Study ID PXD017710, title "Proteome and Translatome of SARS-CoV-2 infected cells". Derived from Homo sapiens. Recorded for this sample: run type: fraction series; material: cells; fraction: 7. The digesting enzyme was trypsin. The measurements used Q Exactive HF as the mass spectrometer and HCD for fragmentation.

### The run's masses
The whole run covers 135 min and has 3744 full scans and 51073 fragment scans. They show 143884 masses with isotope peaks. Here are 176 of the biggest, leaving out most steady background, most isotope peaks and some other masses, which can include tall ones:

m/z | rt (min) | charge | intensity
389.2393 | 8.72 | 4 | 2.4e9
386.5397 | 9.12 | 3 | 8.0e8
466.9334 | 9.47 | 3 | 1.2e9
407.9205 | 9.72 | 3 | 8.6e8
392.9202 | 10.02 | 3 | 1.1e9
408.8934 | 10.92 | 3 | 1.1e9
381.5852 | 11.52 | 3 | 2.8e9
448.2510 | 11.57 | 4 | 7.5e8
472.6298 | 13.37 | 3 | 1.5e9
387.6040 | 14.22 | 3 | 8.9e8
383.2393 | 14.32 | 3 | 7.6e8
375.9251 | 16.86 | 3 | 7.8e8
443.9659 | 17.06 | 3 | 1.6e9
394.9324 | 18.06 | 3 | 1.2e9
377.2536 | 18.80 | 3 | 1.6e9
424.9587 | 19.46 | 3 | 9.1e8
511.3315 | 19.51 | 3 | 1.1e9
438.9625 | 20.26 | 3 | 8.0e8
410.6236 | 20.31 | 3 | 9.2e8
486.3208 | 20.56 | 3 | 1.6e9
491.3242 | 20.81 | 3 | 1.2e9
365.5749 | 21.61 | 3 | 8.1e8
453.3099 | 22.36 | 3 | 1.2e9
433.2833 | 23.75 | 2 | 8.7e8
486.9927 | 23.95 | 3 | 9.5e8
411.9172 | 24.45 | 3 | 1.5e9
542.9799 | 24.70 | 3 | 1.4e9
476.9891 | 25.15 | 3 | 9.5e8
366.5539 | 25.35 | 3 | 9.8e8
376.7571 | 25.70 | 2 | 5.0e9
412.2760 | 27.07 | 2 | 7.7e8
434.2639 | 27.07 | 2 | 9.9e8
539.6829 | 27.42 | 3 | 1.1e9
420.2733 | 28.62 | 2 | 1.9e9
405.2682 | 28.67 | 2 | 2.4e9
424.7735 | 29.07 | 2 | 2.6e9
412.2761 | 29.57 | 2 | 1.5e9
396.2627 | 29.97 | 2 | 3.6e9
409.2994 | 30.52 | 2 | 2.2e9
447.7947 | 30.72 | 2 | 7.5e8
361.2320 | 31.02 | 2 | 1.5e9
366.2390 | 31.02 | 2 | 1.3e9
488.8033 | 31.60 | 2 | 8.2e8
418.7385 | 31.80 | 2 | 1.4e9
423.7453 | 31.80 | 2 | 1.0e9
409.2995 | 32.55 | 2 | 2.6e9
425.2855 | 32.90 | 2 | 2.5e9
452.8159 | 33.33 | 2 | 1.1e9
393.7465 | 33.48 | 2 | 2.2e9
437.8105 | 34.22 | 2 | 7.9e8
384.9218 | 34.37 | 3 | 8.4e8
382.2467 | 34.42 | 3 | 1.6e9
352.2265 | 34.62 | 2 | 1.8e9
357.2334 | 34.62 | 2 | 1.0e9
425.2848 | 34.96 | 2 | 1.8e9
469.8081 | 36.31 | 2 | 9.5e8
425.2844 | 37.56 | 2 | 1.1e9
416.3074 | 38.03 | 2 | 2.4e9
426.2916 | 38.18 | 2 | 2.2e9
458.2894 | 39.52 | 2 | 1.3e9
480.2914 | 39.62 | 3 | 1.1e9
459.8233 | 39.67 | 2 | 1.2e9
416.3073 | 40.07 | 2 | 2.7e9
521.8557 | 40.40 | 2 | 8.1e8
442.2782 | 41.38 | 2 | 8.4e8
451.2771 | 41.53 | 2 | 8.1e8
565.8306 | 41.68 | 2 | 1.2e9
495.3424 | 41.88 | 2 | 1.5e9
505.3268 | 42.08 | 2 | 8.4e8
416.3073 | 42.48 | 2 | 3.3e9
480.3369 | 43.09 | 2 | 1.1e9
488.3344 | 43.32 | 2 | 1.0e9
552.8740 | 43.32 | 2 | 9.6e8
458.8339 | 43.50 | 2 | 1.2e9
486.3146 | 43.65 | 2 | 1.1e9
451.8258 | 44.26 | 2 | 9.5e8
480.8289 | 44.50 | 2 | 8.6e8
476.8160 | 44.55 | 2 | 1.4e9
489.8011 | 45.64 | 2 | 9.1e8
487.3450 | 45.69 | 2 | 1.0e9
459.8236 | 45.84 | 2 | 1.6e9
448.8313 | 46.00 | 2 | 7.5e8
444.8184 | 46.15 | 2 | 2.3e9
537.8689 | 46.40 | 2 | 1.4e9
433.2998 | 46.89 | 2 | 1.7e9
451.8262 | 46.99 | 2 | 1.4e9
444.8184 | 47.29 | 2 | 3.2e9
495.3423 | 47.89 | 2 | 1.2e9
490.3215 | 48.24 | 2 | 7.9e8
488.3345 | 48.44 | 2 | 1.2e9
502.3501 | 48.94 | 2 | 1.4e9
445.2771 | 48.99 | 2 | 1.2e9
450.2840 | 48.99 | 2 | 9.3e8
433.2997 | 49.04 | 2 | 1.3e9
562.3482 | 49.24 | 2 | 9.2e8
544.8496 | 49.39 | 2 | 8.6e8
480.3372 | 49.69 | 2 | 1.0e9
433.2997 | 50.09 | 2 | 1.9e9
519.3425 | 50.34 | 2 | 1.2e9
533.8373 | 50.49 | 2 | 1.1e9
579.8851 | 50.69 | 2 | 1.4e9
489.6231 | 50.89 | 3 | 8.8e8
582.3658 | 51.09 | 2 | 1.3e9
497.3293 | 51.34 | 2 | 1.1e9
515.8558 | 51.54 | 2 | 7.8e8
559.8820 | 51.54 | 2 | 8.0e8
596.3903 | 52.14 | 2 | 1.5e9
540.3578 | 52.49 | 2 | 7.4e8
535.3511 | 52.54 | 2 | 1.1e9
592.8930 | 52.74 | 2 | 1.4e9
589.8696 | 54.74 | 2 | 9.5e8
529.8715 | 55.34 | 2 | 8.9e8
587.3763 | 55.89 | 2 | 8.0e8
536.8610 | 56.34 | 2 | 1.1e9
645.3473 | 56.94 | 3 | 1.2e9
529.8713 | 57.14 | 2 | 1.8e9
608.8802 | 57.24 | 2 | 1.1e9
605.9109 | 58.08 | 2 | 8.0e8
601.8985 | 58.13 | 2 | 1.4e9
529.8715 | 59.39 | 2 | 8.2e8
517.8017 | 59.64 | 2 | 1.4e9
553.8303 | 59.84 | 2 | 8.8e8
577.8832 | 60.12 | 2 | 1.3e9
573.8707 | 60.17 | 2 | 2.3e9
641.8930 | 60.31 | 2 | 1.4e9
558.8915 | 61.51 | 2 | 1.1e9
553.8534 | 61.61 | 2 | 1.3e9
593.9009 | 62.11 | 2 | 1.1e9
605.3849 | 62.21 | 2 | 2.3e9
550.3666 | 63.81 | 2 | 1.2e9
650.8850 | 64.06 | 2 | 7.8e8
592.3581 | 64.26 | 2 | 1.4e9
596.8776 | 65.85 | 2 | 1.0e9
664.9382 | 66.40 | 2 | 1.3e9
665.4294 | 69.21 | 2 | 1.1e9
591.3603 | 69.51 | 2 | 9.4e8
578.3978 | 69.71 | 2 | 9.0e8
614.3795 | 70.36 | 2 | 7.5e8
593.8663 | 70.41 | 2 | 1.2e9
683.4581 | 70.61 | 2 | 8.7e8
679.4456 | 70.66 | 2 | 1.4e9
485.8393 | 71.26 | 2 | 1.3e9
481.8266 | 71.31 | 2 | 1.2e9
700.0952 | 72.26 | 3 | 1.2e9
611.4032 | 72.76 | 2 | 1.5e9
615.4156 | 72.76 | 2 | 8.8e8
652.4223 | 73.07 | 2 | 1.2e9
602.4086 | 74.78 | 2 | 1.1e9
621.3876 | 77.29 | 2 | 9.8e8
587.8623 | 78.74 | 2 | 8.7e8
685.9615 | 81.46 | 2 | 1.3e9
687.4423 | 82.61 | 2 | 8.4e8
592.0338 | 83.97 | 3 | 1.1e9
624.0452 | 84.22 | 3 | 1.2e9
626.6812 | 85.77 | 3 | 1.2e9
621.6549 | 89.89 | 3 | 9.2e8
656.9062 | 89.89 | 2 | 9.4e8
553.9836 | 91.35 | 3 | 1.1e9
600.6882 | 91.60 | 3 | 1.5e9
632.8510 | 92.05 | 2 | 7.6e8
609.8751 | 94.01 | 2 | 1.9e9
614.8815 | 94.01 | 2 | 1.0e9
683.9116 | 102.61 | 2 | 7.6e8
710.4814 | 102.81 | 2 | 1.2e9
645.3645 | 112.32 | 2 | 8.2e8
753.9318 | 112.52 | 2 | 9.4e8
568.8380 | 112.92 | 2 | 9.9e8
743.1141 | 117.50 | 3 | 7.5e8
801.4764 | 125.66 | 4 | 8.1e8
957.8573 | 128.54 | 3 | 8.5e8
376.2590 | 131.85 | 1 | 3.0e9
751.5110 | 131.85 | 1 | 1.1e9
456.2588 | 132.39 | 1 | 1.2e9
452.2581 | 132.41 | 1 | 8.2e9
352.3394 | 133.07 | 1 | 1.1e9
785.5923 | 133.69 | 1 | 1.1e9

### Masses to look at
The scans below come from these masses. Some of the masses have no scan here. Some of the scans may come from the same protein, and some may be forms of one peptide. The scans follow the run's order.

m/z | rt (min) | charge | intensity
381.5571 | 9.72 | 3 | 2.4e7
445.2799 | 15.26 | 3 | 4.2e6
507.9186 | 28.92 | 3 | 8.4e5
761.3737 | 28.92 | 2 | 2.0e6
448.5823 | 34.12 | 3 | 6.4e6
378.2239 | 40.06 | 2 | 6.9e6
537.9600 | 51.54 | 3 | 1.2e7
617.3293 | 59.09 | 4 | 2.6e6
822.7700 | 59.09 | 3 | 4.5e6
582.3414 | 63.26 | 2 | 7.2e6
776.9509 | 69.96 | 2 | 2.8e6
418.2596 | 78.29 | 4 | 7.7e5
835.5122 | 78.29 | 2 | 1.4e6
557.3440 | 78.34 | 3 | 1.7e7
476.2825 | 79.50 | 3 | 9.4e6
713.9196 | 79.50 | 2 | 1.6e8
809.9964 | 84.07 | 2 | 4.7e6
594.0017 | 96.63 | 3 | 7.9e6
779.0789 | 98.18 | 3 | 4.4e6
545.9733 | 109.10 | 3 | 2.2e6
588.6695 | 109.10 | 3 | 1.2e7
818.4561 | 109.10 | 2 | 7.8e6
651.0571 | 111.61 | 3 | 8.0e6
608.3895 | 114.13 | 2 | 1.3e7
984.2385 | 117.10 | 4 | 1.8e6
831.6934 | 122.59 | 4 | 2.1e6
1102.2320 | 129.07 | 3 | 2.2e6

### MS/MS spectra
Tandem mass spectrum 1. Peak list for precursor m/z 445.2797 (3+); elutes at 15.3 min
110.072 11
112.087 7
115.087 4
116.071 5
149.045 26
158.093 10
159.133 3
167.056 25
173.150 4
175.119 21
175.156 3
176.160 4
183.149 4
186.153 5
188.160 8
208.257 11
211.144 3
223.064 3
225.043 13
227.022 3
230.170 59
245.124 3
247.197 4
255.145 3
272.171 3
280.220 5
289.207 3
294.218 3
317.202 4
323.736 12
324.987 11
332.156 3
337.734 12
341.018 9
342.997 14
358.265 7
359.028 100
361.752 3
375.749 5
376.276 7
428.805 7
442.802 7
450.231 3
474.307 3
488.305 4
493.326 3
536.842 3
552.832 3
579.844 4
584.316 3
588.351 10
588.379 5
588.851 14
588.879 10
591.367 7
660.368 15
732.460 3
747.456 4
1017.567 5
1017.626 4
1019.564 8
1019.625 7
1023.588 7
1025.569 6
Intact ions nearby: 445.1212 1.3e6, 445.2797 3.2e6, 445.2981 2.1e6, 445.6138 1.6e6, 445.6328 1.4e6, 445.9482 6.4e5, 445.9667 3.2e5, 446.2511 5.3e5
Proposed peptide: [+229.1629]-SK[+229.1629]PLTSSR [confident, 99%]
From: Ubiquitin carboxyl-terminal hydrolase 28 (USP28, Q96RU2)
What each peak is: 112.087 [R-NH3 immonium], 158.093 [y1-NH3], 175.119 [y1], 230.170 [tag ion], 245.124 [y2-NH3], 289.207 [a1], 317.202 [b1], 332.156 [y3-NH3], 337.734 [b2^2], 442.802 [b4^2], 450.231 [y4], 493.326 [b5^2], 536.842 [b6^2], 660.368 [y6], 1017.626 [y7]

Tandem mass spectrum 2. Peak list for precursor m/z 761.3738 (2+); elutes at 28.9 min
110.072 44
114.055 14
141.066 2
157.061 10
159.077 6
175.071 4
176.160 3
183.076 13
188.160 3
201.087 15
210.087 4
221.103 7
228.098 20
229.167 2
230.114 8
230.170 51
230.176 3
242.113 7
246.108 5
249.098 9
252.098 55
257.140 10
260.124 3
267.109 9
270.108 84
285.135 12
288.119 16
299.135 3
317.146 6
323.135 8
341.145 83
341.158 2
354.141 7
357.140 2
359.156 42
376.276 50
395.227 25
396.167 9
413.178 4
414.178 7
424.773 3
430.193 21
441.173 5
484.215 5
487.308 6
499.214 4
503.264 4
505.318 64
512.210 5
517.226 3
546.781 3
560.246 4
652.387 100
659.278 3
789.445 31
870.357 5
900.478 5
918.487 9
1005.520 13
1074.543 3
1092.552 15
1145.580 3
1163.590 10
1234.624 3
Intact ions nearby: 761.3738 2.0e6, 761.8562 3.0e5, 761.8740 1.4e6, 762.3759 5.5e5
Proposed peptide: [+42.0106]-ASSAASSEHFEK[+229.1629] [confident, 99%]
From: Vesicle transport through interaction with t-SNAREs homolog 1B (VTI1B, Q9UEU0)
What each peak is: 110.072 [H immonium], 114.055 [b1], 141.066 [int. SA-H2O], 157.061 [int. SS-H2O], 159.077 [int. SA], 175.071 [int. SS], 183.076 [b2-H2O], 201.087 [b2], 228.098 [int. SSA-H2O], 230.114 [int. SAA], 230.170 [tag ion], 246.108 [int. SSA], 249.098 [int. EH-H2O], 257.140 [int. HF-CO], 260.124 [a3], 267.109 [int. EH], 270.108 [b3-H2O], 285.135 [int. HF], 288.119 [b3], 317.146 [int. SSAA], 341.145 [b4-H2O], 354.141 [int. SEH], 359.156 [b4], 376.276 [y1], 396.167 [int. EHF-H2O], 414.178 [int. EHF], 430.193 [b5], 441.173 [int. SSEH], 487.308 [y2-H2O], 499.214 [b6-H2O], 503.264 [y6^2], 505.318 [y2], 517.226 [b6], 546.781 [y7^2], 652.387 [y3], 789.445 [y4], 870.357 [b9], 900.478 [y5-H2O], 918.487 [y5], 1005.520 [y6], 1074.543 [y7-H2O], 1092.552 [y7], 1145.580 [y8-H2O], 1163.590 [y8], 1234.624 [y9]

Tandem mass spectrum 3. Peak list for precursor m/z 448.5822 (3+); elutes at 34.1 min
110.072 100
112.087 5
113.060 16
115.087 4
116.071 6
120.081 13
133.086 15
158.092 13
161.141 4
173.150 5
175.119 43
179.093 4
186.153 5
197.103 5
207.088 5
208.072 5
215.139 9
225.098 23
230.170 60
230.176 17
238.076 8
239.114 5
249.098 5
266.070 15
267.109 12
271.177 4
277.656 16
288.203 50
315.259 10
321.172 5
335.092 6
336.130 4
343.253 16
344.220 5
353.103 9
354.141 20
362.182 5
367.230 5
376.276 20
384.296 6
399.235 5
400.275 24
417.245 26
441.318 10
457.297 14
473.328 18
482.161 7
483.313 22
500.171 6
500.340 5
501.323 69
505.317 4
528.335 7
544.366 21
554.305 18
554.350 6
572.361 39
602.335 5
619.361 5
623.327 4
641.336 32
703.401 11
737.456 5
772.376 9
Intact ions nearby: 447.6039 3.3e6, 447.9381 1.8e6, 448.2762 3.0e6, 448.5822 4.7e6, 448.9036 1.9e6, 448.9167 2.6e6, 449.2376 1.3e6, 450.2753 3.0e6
Proposed peptide: [+229.1629]-LGTAMSHEIR [confident, 99%]
From: Neural cell adhesion molecule L1 (L1CAM, P32004)
What each peak is: 110.072 [H immonium], 112.087 [R-NH3 immonium], 158.092 [y1-NH3], 175.119 [y1], 197.103 [int. SH-CO], 207.088 [int. SH-H2O], 225.098 [int. SH], 230.170 [tag ion], 239.114 [int. HE-CO], 249.098 [int. HE-H2O], 267.109 [int. HE], 271.177 [y2-NH3], 277.656 [y4^2], 288.203 [y2], 315.259 [a1], 321.172 [y5^2], 336.130 [int. SHE-H2O], 343.253 [b1], 354.141 [int. SHE], 399.235 [y3-H2O], 400.275 [b2], 417.245 [y3], 473.328 [a3], 483.313 [b3-H2O], 501.323 [b3], 544.366 [a4], 554.305 [y4], 554.350 [b4-H2O], 572.361 [b4], 623.327 [y5-H2O], 641.336 [y5], 703.401 [b5], 772.376 [y6]

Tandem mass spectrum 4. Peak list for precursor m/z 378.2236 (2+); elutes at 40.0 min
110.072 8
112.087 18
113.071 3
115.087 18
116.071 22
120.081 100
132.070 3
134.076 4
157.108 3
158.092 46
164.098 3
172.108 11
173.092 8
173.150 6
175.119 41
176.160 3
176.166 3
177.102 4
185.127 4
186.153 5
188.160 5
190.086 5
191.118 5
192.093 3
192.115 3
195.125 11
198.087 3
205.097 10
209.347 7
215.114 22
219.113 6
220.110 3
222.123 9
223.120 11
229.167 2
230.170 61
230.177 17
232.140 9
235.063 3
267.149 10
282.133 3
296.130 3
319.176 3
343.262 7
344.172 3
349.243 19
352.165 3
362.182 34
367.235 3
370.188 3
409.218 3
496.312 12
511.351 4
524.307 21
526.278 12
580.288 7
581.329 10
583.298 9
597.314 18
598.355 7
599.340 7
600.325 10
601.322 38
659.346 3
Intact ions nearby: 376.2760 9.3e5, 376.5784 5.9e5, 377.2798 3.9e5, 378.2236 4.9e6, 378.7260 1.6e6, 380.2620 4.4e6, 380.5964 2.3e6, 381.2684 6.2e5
Proposed peptide: no reliable match

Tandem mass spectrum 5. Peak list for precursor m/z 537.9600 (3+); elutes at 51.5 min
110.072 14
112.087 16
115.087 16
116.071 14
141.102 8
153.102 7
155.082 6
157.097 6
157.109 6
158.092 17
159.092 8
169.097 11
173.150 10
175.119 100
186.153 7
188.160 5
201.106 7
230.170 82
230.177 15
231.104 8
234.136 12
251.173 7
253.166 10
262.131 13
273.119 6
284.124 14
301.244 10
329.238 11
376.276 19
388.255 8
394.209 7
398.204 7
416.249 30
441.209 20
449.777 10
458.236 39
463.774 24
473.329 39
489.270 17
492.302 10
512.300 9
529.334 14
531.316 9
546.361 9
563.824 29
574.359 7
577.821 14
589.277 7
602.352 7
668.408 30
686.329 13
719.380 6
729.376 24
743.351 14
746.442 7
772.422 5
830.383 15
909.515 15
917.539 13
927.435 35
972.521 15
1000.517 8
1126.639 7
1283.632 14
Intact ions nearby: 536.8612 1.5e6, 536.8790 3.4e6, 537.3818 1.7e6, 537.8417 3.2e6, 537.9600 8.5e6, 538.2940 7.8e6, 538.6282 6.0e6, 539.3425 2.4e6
Proposed peptide: [+229.1629]-WLRPSGPMPADR [confident, 99%]
From: Neural cell adhesion molecule L1 (L1CAM, P32004)
What each peak is: 112.087 [R-NH3 immonium], 141.102 [int. PA-CO], 155.082 [int. GP], 157.109 [y1-H2O], 158.092 [y1-NH3], 159.092 [W immonium], 169.097 [int. PA], 175.119 [y1], 230.170 [tag ion], 273.119 [y2-NH3], 284.124 [int. PAD], 388.255 [a1], 416.249 [b1], 441.209 [y4-NH3], 458.236 [y4], 463.774 [b6^2], 512.300 [b7^2], 529.334 [b2], 577.821 [b8^2], 589.277 [y5], 668.408 [b3-NH3], 686.329 [y6], 719.380 [b11^2], 743.351 [y7], 830.383 [y8], 909.515 [b6-NH3], 927.435 [y9]

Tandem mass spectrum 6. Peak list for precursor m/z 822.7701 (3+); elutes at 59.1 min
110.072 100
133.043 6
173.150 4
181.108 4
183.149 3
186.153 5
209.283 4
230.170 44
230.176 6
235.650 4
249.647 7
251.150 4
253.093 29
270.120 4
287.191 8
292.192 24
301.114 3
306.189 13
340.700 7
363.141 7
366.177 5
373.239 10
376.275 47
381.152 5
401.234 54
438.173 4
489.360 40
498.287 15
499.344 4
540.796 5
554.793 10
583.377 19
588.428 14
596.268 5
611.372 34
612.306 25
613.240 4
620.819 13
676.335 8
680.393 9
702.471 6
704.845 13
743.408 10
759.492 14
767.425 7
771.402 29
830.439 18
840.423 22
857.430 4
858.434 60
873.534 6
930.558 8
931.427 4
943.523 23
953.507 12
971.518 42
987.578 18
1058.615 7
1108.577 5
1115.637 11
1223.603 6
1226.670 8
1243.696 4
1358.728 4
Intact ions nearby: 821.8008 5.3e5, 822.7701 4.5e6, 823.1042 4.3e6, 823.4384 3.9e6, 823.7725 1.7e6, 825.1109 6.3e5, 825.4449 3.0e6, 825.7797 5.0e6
Proposed peptide: [+229.1629]-GNPIC[+57.0215]SLHDQGAGGNGNVLK[+229.1629] [confident, 99%]
From: Phosphoribosylformylglycinamidine synthase (PFAS, O15067)
What each peak is: 110.072 [H immonium], 133.043 [C(cam) immonium], 230.170 [tag ion], 251.150 [int. LH], 253.093 [int. HD], 287.191 [b1], 301.114 [int. DQG], 366.177 [int. LHD], 373.239 [a2], 376.275 [y1], 381.152 [int. HDQ], 401.234 [b2], 438.173 [int. HDQG], 489.360 [y2], 498.287 [b3], 554.793 [b8^2], 583.377 [a4], 588.428 [y3], 611.372 [b4], 612.306 [b9^2], 676.335 [b10^2], 702.471 [y4], 704.845 [b11^2], 743.408 [a5], 759.492 [y5], 771.402 [b5], 830.439 [a6], 840.423 [b6-H2O], 858.434 [b6], 873.534 [y6], 930.558 [y7], 931.427 [b17-NH3^2], 943.523 [a7], 953.507 [b7-H2O], 971.518 [b7], 987.578 [y8], 1058.615 [y9], 1108.577 [b8], 1115.637 [y10], 1223.603 [b9], 1226.670 [y11-NH3], 1243.696 [y11], 1358.728 [y12]

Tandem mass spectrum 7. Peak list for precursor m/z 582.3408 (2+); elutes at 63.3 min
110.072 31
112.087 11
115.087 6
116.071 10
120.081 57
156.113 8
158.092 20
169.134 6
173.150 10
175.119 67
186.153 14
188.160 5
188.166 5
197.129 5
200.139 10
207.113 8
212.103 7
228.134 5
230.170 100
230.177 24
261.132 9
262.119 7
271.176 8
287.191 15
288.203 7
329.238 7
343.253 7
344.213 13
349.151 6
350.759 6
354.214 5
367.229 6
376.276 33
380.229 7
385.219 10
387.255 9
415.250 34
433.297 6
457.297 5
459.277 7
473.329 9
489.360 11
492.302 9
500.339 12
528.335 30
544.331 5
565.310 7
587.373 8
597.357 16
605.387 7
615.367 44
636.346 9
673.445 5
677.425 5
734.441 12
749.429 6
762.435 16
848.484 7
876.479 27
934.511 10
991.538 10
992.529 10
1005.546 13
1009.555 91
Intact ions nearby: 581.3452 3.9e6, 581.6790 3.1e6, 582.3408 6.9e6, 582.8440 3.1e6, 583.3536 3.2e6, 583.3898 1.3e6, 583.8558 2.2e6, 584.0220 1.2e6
Proposed peptide: [+229.1629]-GQLSFNLR [confident, 99%]
From: Neural cell adhesion molecule L1 (L1CAM, P32004)
What each peak is: 112.087 [R-NH3 immonium], 120.081 [F immonium], 158.092 [y1-NH3], 175.119 [y1], 230.170 [tag ion], 271.176 [y2-NH3], 287.191 [b1], 288.203 [y2], 349.151 [int. SFN], 385.219 [y3-NH3], 387.255 [a2], 415.250 [b2], 500.339 [a3], 528.335 [b3], 587.373 [a4], 597.357 [b4-H2O], 615.367 [b4], 636.346 [y5], 734.441 [a5], 749.429 [y6], 762.435 [b5], 848.484 [a6], 876.479 [b6]

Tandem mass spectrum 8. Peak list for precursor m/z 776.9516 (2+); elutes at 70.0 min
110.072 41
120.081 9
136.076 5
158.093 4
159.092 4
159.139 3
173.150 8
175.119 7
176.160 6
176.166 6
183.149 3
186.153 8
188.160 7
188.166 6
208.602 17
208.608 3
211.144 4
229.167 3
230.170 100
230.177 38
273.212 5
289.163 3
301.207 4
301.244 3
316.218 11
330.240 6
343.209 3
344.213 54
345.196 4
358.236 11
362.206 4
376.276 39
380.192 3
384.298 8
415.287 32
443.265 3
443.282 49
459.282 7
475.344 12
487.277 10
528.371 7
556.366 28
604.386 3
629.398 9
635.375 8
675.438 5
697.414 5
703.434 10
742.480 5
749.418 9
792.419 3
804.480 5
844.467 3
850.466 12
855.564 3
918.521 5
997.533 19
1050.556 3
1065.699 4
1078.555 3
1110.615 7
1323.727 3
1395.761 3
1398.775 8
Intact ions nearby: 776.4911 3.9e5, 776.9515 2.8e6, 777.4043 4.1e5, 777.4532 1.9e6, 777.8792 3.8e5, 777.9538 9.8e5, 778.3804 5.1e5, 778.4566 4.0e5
Proposed peptide: [+229.1629]-NVIFTNC[+57.0215]VK[+229.1629] [confident, 99%]
From: Mitochondrial ribosome-associated GTPase 1 (MTG1, Q9BT17)
What each peak is: 120.081 [F immonium], 230.170 [tag ion], 316.218 [a1], 344.213 [b1], 362.206 [int. IFT], 376.276 [y1], 415.287 [a2], 443.282 [b2], 475.344 [y2], 528.371 [a3], 556.366 [b3], 635.375 [y3], 675.438 [a4], 703.434 [b4], 749.418 [y4], 804.480 [b5], 850.466 [y5], 918.521 [b6], 997.533 [y6], 1050.556 [a7], 1078.555 [b7], 1110.615 [y7]

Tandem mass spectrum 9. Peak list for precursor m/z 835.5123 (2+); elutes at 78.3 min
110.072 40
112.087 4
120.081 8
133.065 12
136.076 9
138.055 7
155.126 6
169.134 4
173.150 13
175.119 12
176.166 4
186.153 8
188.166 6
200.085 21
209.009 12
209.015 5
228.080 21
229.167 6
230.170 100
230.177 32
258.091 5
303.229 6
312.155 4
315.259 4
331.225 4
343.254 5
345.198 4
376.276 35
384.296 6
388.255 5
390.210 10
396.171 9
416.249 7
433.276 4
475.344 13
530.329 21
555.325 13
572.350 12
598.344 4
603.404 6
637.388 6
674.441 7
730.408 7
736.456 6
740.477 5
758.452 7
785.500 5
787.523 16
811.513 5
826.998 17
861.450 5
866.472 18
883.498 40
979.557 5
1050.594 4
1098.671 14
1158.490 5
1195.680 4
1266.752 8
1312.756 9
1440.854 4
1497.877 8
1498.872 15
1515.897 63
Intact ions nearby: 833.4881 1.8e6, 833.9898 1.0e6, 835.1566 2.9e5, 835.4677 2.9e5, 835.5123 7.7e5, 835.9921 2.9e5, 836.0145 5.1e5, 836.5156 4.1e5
Proposed peptide: [+229.1629]-WRPVDLAQVK[+229.1629] [confident, 99%]
From: Neural cell adhesion molecule L1 (L1CAM, P32004)
What each peak is: 112.087 [R-NH3 immonium], 230.170 [tag ion], 312.155 [int. PVD], 376.276 [y1], 388.255 [a1], 416.249 [b1], 475.344 [y2], 555.325 [b2-NH3], 572.350 [b2], 598.344 [b8^2], 603.404 [y3], 674.441 [y4], 787.523 [y5], 826.998 [parent-NH3^2], 866.472 [b5-NH3], 883.498 [b5], 979.557 [b6-NH3], 1050.594 [b7-NH3], 1098.671 [y8], 1195.680 [b8]

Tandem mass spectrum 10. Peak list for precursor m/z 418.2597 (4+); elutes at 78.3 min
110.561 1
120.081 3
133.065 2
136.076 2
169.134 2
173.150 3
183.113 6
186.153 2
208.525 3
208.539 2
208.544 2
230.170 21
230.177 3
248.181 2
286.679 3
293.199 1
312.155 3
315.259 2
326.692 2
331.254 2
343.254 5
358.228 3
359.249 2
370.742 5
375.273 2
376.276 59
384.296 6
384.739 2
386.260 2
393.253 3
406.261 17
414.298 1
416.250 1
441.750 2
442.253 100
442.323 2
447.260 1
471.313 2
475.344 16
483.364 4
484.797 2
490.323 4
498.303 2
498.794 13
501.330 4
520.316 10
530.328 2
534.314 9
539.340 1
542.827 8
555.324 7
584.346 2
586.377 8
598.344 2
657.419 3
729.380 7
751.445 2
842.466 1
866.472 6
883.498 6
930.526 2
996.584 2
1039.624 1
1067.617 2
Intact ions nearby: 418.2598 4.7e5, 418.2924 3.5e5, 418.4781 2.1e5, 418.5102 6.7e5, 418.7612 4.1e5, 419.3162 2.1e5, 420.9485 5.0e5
The same neutral mass as scan 9, at another charge and at about the same time. The peaks in common include that scan's b1, b5, b8^2, y1 and y2.
Proposed peptide: [+229.1629]-WRPVDLAQVK[+229.1629] [confident, 99%]
From: Neural cell adhesion molecule L1 (L1CAM, P32004)
What each peak is: 230.170 [tag ion], 286.679 [b2^2], 312.155 [int. PVD], 326.692 [b3-NH3^2], 359.249 [y1-NH3], 376.276 [y1], 384.739 [b4^2], 416.250 [b1], 442.253 [b5^2], 475.344 [y2], 498.794 [b6^2], 534.314 [b7^2], 555.324 [b2-NH3], 586.377 [y3-NH3], 598.344 [b8^2], 657.419 [y4-NH3], 751.445 [b4-NH3], 866.472 [b5-NH3], 883.498 [b5], 996.584 [b6], 1039.624 [a7], 1067.617 [b7]

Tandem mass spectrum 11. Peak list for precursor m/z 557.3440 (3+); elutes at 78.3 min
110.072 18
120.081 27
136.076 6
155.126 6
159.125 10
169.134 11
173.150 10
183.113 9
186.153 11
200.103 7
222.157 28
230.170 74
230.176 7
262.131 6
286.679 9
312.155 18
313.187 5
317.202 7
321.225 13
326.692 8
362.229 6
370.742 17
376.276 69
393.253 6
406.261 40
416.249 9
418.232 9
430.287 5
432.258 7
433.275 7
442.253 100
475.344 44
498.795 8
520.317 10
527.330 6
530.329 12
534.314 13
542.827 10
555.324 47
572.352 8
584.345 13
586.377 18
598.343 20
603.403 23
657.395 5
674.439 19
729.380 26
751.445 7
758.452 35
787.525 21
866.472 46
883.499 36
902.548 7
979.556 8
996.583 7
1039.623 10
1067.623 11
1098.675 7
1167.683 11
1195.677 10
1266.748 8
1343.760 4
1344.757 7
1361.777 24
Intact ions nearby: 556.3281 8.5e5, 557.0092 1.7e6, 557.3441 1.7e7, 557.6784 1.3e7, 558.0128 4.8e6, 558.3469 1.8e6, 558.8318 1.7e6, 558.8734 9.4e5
Same neutral mass as scan 9, at another charge and at about the same time. Shared peaks include scan 9's b8, b8^2, y1, y2, y3, y4, y5 and y8.
Proposed peptide: [+229.1629]-WRPVDLAQVK[+229.1629] [confident, 99%]
From: Neural cell adhesion molecule L1 (L1CAM, P32004)
What each peak is: 200.103 [int. AQ], 230.170 [tag ion], 286.679 [b2^2], 312.155 [int. PVD], 313.187 [int. LAQ], 326.692 [b3-NH3^2], 376.276 [y1], 416.249 [b1], 442.253 [b5^2], 475.344 [y2], 498.795 [b6^2], 534.314 [b7^2], 555.324 [b2-NH3], 572.352 [b2], 586.377 [y3-NH3], 598.343 [b8^2], 603.403 [y3], 674.439 [y4], 751.445 [b4-NH3], 787.525 [y5], 866.472 [b5-NH3], 883.499 [b5], 902.548 [y6], 979.556 [b6-NH3], 996.583 [b6], 1039.623 [a7], 1067.623 [b7], 1098.675 [y8], 1167.683 [a8], 1195.677 [b8]

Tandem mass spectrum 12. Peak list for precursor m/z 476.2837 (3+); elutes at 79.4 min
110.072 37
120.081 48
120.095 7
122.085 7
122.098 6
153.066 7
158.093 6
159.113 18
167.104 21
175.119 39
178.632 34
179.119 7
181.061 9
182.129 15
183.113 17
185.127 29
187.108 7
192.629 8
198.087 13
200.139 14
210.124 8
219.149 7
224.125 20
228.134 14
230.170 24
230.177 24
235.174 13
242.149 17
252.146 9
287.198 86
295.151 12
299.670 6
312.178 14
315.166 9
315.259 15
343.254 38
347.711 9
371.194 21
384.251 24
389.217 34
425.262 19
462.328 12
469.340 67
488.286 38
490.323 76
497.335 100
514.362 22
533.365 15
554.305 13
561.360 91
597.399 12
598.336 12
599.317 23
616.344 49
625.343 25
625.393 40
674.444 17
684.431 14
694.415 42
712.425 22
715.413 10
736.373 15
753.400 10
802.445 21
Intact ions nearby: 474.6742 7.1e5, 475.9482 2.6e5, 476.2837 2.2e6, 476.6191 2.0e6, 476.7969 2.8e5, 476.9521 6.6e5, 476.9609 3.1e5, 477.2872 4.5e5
Proposed peptide: [+229.1629]-LFALQAEIHR [confident, 99%]
From: WD repeat-containing protein 91 (WDR91, A4D1P6)
What each peak is: 110.072 [H immonium], 120.081 [F immonium], 158.093 [y1-NH3], 175.119 [y1], 230.170 [tag ion], 295.151 [y2-NH3], 312.178 [y2], 315.259 [a1], 343.254 [b1], 425.262 [y3], 462.328 [a2], 490.323 [b2], 533.365 [a3], 554.305 [y4], 561.360 [b3], 625.343 [y5], 674.444 [b4], 736.373 [y6-NH3], 753.400 [y6]

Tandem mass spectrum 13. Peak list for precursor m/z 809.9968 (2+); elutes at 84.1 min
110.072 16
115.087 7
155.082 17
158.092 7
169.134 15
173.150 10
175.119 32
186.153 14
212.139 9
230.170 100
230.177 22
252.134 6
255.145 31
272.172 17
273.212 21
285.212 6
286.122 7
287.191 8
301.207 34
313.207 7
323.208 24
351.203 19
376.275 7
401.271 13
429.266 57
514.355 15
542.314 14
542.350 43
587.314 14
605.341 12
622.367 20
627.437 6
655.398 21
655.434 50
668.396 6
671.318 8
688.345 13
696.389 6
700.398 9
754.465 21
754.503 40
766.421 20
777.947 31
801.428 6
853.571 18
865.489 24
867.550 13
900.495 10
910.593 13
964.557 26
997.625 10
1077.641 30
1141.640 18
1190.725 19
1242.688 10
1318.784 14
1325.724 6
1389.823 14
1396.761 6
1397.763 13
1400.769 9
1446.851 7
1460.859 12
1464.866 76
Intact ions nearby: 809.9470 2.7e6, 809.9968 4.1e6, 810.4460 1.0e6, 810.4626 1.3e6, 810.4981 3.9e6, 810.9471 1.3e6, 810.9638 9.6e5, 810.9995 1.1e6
Proposed peptide: [+229.1629]-AQLLVVGSPGPVPR [confident, 99%]
From: Neural cell adhesion molecule L1 (L1CAM, P32004)
What each peak is: 155.082 [int. PG], 158.092 [y1-NH3], 175.119 [y1], 230.170 [tag ion], 252.134 [int. PGP], 255.145 [y2-NH3], 272.172 [y2], 273.212 [a1], 301.207 [b1], 351.203 [int. PGPV], 401.271 [a2], 429.266 [b2], 514.355 [a3], 542.350 [b3], 605.341 [y6-NH3], 622.367 [y6], 627.437 [a4], 655.434 [b4], 754.503 [b5], 766.421 [y8], 853.571 [b6], 865.489 [y9], 910.593 [b7], 964.557 [y10], 997.625 [b8], 1077.641 [y11], 1190.725 [y12], 1318.784 [y13]

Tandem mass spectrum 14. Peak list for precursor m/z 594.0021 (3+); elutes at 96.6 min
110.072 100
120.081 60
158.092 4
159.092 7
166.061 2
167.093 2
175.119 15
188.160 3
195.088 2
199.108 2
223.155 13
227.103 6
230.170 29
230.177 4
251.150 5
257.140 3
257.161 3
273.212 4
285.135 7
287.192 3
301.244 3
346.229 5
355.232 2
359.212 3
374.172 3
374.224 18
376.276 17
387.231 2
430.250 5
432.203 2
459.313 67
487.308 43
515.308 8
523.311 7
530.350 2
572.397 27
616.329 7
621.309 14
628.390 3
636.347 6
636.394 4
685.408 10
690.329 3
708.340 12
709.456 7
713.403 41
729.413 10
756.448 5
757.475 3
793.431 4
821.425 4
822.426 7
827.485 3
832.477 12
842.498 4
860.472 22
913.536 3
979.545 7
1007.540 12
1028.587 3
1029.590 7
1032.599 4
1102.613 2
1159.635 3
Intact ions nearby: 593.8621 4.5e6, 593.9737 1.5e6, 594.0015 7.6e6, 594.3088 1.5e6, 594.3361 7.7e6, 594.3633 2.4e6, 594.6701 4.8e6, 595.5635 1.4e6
Proposed peptide: [+229.1629]-GSIPEFFHIM[+15.9949]K[+229.1629] [confident, 99%]
From: L-aminoadipate-semialdehyde dehydrogenase-phosphopantetheinyl transferase (AASDHPPT, Q9NRN7)
What each peak is: 110.072 [H immonium], 120.081 [F immonium], 199.108 [int. PE-CO], 223.155 [int. HI-CO], 227.103 [int. PE], 230.170 [tag ion], 251.150 [int. HI], 257.140 [int. FH-CO], 285.135 [int. FH], 287.192 [b1], 346.229 [a2], 355.232 [y4-CH4SO^2], 374.172 [int. PEF], 374.224 [b2], 376.276 [y1], 387.231 [y4^2], 432.203 [int. FFH], 459.313 [a3], 487.308 [b3], 523.311 [y2], 572.397 [y3-CH4SO], 636.394 [y3], 685.408 [a5], 709.456 [y4-CH4SO], 713.403 [b5], 832.477 [a6], 860.472 [b6], 979.545 [a7], 1007.540 [b7]
Probably mixed in: [+229.1629]-AEWLLAVR (2+, m/z 593.86): 175.119 [y1], 430.250 [b2], 616.329 [b3], 729.413 [b4], 757.475 [y6], 842.498 [b5], 913.536 [b6]

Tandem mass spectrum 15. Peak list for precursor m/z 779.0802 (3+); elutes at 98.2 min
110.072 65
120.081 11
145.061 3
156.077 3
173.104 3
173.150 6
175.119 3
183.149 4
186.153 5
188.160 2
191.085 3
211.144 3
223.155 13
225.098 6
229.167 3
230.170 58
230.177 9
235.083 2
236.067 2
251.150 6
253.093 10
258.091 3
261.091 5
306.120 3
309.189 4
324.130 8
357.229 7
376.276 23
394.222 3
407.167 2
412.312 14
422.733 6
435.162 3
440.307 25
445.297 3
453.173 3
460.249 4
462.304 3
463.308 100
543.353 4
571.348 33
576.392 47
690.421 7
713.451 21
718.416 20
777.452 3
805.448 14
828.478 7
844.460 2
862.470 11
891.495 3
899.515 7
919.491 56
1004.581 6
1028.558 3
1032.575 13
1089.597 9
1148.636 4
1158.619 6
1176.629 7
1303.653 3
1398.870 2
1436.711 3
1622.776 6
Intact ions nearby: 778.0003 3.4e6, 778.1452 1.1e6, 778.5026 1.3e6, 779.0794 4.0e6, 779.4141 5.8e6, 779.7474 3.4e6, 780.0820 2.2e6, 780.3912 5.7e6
Proposed peptide: [+229.1629]-PIMFSGGIGSMEADHISK[+229.1629] [confident, 99%]
From: Phosphoribosylformylglycinamidine synthase (PFAS, O15067)
What each peak is: 110.072 [H immonium], 120.081 [F immonium], 145.061 [int. SG], 223.155 [y2-H2O^2], 225.098 [int. DH-CO], 230.170 [tag ion], 251.150 [int. HI], 253.093 [int. DH], 261.091 [int. ME], 324.130 [int. ADH], 357.229 [y4^2], 376.276 [y1], 412.312 [a2], 440.307 [b2], 445.297 [y2-H2O], 453.173 [int. EADH], 463.308 [y2], 543.353 [a3], 571.348 [b3], 576.392 [y3], 690.421 [a4], 713.451 [y4], 718.416 [b4], 777.452 [a5], 805.448 [b5], 828.478 [y5], 844.460 [b6-H2O], 862.470 [b6], 891.495 [a7], 899.515 [y6], 919.491 [b7], 1004.581 [a8], 1028.558 [y7], 1032.575 [b8], 1089.597 [b9], 1148.636 [a10], 1158.619 [b10-H2O], 1176.629 [b10], 1303.653 [y10], 1436.711 [b12], 1622.776 [b14]

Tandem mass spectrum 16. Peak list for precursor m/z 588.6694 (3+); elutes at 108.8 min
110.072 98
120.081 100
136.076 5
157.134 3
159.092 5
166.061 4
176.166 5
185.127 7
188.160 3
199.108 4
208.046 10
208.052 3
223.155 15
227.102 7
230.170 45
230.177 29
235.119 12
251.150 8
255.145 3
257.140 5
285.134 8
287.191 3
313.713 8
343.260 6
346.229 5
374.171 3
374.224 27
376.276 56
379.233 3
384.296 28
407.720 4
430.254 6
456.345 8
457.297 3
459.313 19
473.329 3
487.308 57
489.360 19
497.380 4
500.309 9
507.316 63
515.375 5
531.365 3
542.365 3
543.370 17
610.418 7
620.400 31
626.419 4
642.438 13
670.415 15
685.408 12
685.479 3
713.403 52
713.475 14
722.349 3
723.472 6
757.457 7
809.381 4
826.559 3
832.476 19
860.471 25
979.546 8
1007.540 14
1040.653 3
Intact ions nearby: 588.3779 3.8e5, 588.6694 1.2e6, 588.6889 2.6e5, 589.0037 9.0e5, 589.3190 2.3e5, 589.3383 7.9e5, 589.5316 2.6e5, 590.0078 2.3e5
Relative to scan 14, this peptide measures about 16.00 Da lighter. The peaks in common include scan 14's b1, b2, b3, b5, b6, b7 and y1. Moved by the same mass, divided by the ion's charge: scan 14's y2 to 507.316, y3 to 620.400, y4^2 to 379.233.
Proposed peptide: [+229.1629]-GSIPEFFHIMK[+229.1629] [confident, 99%]
From: L-aminoadipate-semialdehyde dehydrogenase-phosphopantetheinyl transferase (AASDHPPT, Q9NRN7)
What each peak is: 110.072 [H immonium], 120.081 [F immonium], 199.108 [int. PE-CO], 223.155 [int. HI-CO], 227.102 [int. PE], 230.170 [tag ion], 251.150 [int. HI], 257.140 [int. FH-CO], 285.134 [int. FH], 287.191 [b1], 346.229 [a2], 374.171 [int. PEF], 374.224 [b2], 376.276 [y1], 379.233 [y4^2], 459.313 [a3], 487.308 [b3], 507.316 [y2], 620.400 [y3], 685.408 [a5], 713.403 [b5], 757.457 [y4], 832.476 [a6], 860.471 [b6], 979.546 [a7], 1007.540 [b7]

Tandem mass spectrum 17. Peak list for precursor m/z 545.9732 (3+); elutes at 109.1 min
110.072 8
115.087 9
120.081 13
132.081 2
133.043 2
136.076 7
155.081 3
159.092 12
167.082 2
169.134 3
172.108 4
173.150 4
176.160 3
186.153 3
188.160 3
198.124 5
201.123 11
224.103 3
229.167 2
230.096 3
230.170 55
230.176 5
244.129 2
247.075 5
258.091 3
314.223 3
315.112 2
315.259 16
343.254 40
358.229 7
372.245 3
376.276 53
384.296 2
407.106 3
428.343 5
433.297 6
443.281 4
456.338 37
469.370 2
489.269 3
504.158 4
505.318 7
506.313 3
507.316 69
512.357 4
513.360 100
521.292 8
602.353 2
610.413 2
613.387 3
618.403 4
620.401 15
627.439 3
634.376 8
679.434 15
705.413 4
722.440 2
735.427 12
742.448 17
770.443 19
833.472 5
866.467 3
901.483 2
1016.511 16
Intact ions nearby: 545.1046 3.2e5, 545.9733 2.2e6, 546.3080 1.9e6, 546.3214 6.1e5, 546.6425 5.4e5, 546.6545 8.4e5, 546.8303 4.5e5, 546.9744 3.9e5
Proposed peptide: [+229.1629]-LLGPC[+57.0215]MDIMK[+229.1629] [confident, 99%]
From: cAMP-dependent protein kinase type II-alpha regulatory subunit (PRKAR2A, P13861)
What each peak is: 133.043 [C(cam) immonium], 155.081 [int. GP], 230.096 [int. PC[+57.0215]-CO], 230.170 [tag ion], 247.075 [int. MD], 258.091 [int. PC[+57.0215]], 315.112 [int. GPC[+57.0215]], 315.259 [a1], 343.254 [b1], 376.276 [y1], 407.106 [int. C[+57.0215]MD], 428.343 [a2], 456.338 [b2], 504.158 [int. PC[+57.0215]MD], 507.316 [y2], 513.360 [b3], 610.413 [b4], 620.401 [y3], 735.427 [y4], 742.448 [a5], 770.443 [b5], 866.467 [y5], 901.483 [b6], 1016.511 [b7]
Probably mixed in: [+229.1629]-QYLAQWLEK[+229.1629] (3+, m/z 546.32): 505.318 [y2], 521.292 [b2], 618.403 [y3], 634.376 [b3], 705.413 [b4], 833.472 [b5]

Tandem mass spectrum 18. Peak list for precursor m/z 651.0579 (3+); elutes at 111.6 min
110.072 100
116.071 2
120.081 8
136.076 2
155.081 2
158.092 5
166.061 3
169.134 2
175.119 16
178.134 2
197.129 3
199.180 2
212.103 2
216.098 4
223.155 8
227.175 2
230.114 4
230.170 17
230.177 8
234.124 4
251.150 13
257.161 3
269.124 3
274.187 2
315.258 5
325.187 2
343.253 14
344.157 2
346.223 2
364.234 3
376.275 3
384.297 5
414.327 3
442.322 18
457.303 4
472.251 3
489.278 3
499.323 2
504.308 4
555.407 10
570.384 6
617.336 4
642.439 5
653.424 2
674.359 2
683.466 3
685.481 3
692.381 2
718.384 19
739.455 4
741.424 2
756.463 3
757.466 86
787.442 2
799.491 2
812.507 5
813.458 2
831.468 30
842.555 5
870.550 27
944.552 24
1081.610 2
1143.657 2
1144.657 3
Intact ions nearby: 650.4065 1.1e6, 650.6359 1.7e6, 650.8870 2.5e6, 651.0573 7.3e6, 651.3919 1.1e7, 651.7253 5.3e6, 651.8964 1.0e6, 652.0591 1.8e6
Proposed peptide: [+229.1629]-LVLSDLHLLTQSQVR [confident, 99%]
From: Neural cell adhesion molecule L1 (L1CAM, P32004)
What each peak is: 110.072 [H immonium], 158.092 [y1-NH3], 175.119 [y1], 199.180 [int. LL-CO], 212.103 [int. TQ-H2O], 216.098 [int. QS], 223.155 [int. LH-CO], 227.175 [int. LL], 230.114 [int. TQ], 230.170 [tag ion], 251.150 [int. LH], 257.161 [y2-NH3], 274.187 [y2], 315.258 [a1], 343.253 [b1], 344.157 [int. QSQ], 364.234 [int. LHL], 414.327 [a2], 442.322 [b2], 472.251 [y4-NH3], 489.278 [y4], 504.308 [b7^2], 555.407 [b3], 617.336 [y5], 642.439 [b4], 718.384 [y6], 739.455 [b5-H2O], 757.466 [b5], 813.458 [y7-H2O], 831.468 [y7], 842.555 [a6], 870.550 [b6], 944.552 [y8], 1081.610 [y9]

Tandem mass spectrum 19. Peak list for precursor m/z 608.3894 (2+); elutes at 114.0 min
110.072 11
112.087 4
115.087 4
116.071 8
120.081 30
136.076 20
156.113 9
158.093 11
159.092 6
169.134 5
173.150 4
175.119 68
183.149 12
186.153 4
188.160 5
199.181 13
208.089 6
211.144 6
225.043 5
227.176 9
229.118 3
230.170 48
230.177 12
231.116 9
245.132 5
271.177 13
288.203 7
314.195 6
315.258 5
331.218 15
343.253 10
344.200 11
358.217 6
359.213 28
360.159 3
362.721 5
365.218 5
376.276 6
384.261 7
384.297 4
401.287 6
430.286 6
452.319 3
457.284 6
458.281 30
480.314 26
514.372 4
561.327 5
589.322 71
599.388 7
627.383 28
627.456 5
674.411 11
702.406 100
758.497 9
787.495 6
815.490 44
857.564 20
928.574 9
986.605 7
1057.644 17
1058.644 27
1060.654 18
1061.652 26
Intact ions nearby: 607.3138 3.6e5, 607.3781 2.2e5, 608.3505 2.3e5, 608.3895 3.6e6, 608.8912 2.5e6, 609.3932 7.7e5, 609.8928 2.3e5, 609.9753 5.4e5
Proposed peptide: [+229.1629]-EVMLILIR [confident, 99%]
From: Splicing factor 3B subunit 1 (SF3B1, O75533)
What each peak is: 112.087 [R-NH3 immonium], 158.093 [y1-NH3], 175.119 [y1], 199.181 [int. LI-CO], 227.176 [int. LI], 230.170 [tag ion], 231.116 [int. VM], 245.132 [int. ML], 271.177 [y2-NH3], 288.203 [y2], 331.218 [a1], 344.200 [int. VML], 358.217 [int. MLI], 359.213 [b1], 384.261 [y3-NH3], 401.287 [y3], 430.286 [a2], 457.284 [int. VMLI], 458.281 [b2], 514.372 [y4], 561.327 [a3], 589.322 [b3], 599.388 [parent-H2O^2], 627.456 [y5], 674.411 [a4], 702.406 [b4], 758.497 [y6], 787.495 [a5], 815.490 [b5], 857.564 [y7], 928.574 [b6]

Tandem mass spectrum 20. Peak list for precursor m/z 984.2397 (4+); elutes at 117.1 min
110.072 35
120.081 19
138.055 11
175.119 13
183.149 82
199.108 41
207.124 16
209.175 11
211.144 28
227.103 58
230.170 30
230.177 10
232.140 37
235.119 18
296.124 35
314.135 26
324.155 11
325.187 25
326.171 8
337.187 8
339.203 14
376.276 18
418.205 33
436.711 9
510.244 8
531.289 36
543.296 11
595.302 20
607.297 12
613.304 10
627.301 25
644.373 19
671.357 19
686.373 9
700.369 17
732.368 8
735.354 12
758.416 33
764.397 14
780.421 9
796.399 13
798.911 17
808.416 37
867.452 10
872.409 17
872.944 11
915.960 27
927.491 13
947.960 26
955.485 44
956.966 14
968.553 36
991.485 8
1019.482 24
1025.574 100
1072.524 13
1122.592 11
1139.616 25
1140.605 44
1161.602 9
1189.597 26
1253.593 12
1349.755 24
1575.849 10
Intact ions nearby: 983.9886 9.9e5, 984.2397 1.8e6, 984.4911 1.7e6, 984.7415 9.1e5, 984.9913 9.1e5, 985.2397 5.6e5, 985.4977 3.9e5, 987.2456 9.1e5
Proposed peptide: [+229.1629]-M[+15.9949]TEQHFPHPIQSFSPESMPEPLNGPINILGEGR selected as M+2 [confident, 99%]
From: Phosphoribosylformylglycinamidine synthase (PFAS, O15067)
What each peak is: 110.072 [H immonium], 120.081 [F immonium], 175.119 [y1], 183.149 [int. PI-CO], 199.108 [int. PE-CO], 207.124 [int. PH-CO], 211.144 [int. PI], 227.103 [int. PE], 230.170 [tag ion], 232.140 [y2], 235.119 [int. PH], 296.124 [int. SPE-H2O], 314.135 [int. SPE], 324.155 [int. PEP], 325.187 [int. PLN], 339.203 [int. PIQ], 418.205 [y4], 436.711 [b5^2], 510.244 [b6^2], 531.289 [y5], 543.296 [b3-CH4SO], 607.297 [b3], 627.301 [b8^2], 644.373 [y6], 671.357 [b4-CH4SO], 732.368 [b10^2], 735.354 [b4], 758.416 [y7], 796.399 [b11^2], 808.416 [b5-CH4SO], 872.409 [b5], 947.960 [b14-H2O^2], 955.485 [b6-CH4SO], 956.966 [b14^2], 968.553 [y9], 991.485 [a6], 1019.482 [b6], 1025.574 [y10], 1122.592 [y11-NH3], 1139.616 [y11], 1189.597 [b8-CH4SO], 1253.593 [b8], 1349.755 [y13], 1575.849 [y15]

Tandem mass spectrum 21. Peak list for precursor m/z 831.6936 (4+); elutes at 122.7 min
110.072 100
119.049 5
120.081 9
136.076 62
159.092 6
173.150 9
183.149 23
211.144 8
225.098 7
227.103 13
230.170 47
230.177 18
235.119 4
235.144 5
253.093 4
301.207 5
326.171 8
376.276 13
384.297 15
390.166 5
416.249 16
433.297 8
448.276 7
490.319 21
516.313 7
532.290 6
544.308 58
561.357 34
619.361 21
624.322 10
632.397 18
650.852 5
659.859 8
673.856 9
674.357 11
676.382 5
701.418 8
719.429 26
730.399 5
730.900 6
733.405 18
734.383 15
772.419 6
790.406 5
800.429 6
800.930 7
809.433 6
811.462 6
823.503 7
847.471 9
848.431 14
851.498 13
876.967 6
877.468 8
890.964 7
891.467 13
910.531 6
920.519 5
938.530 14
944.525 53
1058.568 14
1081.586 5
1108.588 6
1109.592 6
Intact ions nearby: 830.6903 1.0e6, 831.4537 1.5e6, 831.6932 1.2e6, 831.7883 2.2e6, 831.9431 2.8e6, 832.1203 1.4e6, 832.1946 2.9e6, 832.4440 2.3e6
Proposed peptide: [+229.1629]-WQPPLSHN[+0.9840]GVLTGYVLSYHPLDEGGK[+229.1629] [fairly confident, 95%]
From: Neural cell adhesion molecule L1 (L1CAM, P32004)
What each peak is: 110.072 [H immonium], 136.076 [Y immonium], 159.092 [W immonium], 183.149 [int. PL-CO], 211.144 [int. PL], 225.098 [int. SH], 230.170 [tag ion], 235.119 [int. HP], 253.093 [int. HN[+0.9840]], 326.171 [int. PLD], 376.276 [y1], 416.249 [b1], 433.297 [y2], 490.319 [y3], 516.313 [a2], 532.290 [y8-H2O^2], 544.308 [b2], 619.361 [y4], 624.322 [b9^2], 673.856 [b10^2], 674.357 [b10^2 M+1], 730.399 [b11^2], 730.900 [b11^2 M+1], 734.383 [y5], 772.419 [y12^2], 800.429 [b13-H2O^2], 800.930 [b13-H2O^2 M+1], 809.433 [b13^2], 823.503 [a5], 847.471 [y6], 851.498 [b5], 890.964 [b14^2], 891.467 [b14^2 M+1], 910.531 [a6], 920.519 [b6-H2O], 938.530 [b6], 944.525 [y7], 1058.568 [b7-NH3], 1081.586 [y8], 1108.588 [parent^3]

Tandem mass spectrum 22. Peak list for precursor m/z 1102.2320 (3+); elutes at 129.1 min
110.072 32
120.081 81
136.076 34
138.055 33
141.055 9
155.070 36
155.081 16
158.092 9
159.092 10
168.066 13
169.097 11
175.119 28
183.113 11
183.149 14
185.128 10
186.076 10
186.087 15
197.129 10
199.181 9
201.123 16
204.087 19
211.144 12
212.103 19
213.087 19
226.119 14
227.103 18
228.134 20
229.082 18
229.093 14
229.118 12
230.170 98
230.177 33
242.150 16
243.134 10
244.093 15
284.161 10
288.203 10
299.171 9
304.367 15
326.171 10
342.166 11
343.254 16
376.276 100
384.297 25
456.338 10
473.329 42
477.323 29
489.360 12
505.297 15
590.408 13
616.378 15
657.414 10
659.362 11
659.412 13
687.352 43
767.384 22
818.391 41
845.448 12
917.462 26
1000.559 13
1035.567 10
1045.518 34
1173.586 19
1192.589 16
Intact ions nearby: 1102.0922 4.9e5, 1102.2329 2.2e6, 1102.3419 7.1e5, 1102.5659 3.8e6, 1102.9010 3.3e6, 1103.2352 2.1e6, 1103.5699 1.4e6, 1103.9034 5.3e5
Proposed peptide: [+229.1629]-NVEDMVQFINNILDGTVEAQGGDSILQR [fairly confident, 90%]
From: Protein disulfide-isomerase TMX3 (TMX3, Q96JJ7)
What each peak is: 120.081 [F immonium], 158.092 [y1-NH3], 175.119 [y1], 230.170 [tag ion], 616.378 [y5], 687.352 [b4], 818.391 [b5], 845.448 [y8], 917.462 [b6], 1045.518 [b7], 1173.586 [y11], 1192.589 [b8]

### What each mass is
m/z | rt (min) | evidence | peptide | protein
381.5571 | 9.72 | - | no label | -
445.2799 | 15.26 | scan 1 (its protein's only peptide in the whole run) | [+229.1629]-SK[+229.1629]PLTSSR | USP28 (rests on one peptide)
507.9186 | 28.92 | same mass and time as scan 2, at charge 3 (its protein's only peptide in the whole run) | [+42.0106]-ASSAASSEHFEK[+229.1629] | VTI1B (rests on one peptide)
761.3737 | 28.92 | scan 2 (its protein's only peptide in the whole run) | [+42.0106]-ASSAASSEHFEK[+229.1629] | VTI1B (rests on one peptide)
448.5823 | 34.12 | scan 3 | [+229.1629]-LGTAMSHEIR | L1CAM
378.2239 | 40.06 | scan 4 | no label | -
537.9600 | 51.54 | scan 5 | [+229.1629]-WLRPSGPMPADR | L1CAM
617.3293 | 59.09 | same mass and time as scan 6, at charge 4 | [+229.1629]-GNPIC[+57.0215]SLHDQGAGGNGNVLK[+229.1629] | PFAS
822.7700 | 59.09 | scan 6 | [+229.1629]-GNPIC[+57.0215]SLHDQGAGGNGNVLK[+229.1629] | PFAS
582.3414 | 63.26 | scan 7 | [+229.1629]-GQLSFNLR | L1CAM
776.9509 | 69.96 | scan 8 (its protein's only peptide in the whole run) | [+229.1629]-NVIFTNC[+57.0215]VK[+229.1629] | MTG1 (rests on one peptide)
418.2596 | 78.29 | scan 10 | [+229.1629]-WRPVDLAQVK[+229.1629] | L1CAM
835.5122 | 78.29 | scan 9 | [+229.1629]-WRPVDLAQVK[+229.1629] | L1CAM
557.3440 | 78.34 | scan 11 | [+229.1629]-WRPVDLAQVK[+229.1629] | L1CAM
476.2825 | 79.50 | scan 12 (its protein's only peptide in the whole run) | [+229.1629]-LFALQAEIHR | WDR91 (rests on one peptide)
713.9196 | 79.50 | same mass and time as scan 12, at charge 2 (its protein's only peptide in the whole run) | [+229.1629]-LFALQAEIHR | WDR91 (rests on one peptide)
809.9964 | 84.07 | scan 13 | [+229.1629]-AQLLVVGSPGPVPR | L1CAM
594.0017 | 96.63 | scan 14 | [+229.1629]-GSIPEFFHIM[+15.9949]K[+229.1629] | AASDHPPT
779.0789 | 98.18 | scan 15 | [+229.1629]-PIMFSGGIGSMEADHISK[+229.1629] | PFAS
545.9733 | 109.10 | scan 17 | [+229.1629]-LLGPC[+57.0215]MDIMK[+229.1629] | PRKAR2A
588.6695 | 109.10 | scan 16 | [+229.1629]-GSIPEFFHIMK[+229.1629] | AASDHPPT
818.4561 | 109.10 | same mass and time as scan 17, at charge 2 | [+229.1629]-LLGPC[+57.0215]MDIMK[+229.1629] | PRKAR2A
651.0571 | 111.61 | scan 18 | [+229.1629]-LVLSDLHLLTQSQVR | L1CAM
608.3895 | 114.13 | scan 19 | [+229.1629]-EVMLILIR | SF3B1
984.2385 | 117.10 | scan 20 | [+229.1629]-M[+15.9949]TEQHFPHPIQSFSPESMPEPLNGPINILGEGR selected as M+2 | PFAS
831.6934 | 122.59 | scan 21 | [+229.1629]-WQPPLSHN[+0.9840]GVLTGYVLSYHPLDEGGK[+229.1629] | L1CAM
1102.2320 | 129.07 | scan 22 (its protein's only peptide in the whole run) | [+229.1629]-NVEDMVQFINNILDGTVEAQGGDSILQR | TMX3 (rests on one peptide)

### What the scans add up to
- Scans 3, 5, 7, 9, 10, 11, 13, 18 and 21: 7 peptides of Neural cell adhesion molecule L1 (L1CAM, P32004). These scans cover residues 120-129, 276-287, 604-632, 833-842 and 938-971 of its 1257 residues.
- Scans 6, 15 and 20: 3 peptides of Phosphoribosylformylglycinamidine synthase (PFAS, O15067). These scans cover residues 149-181, 423-440 and 508-527 of its 1338 residues.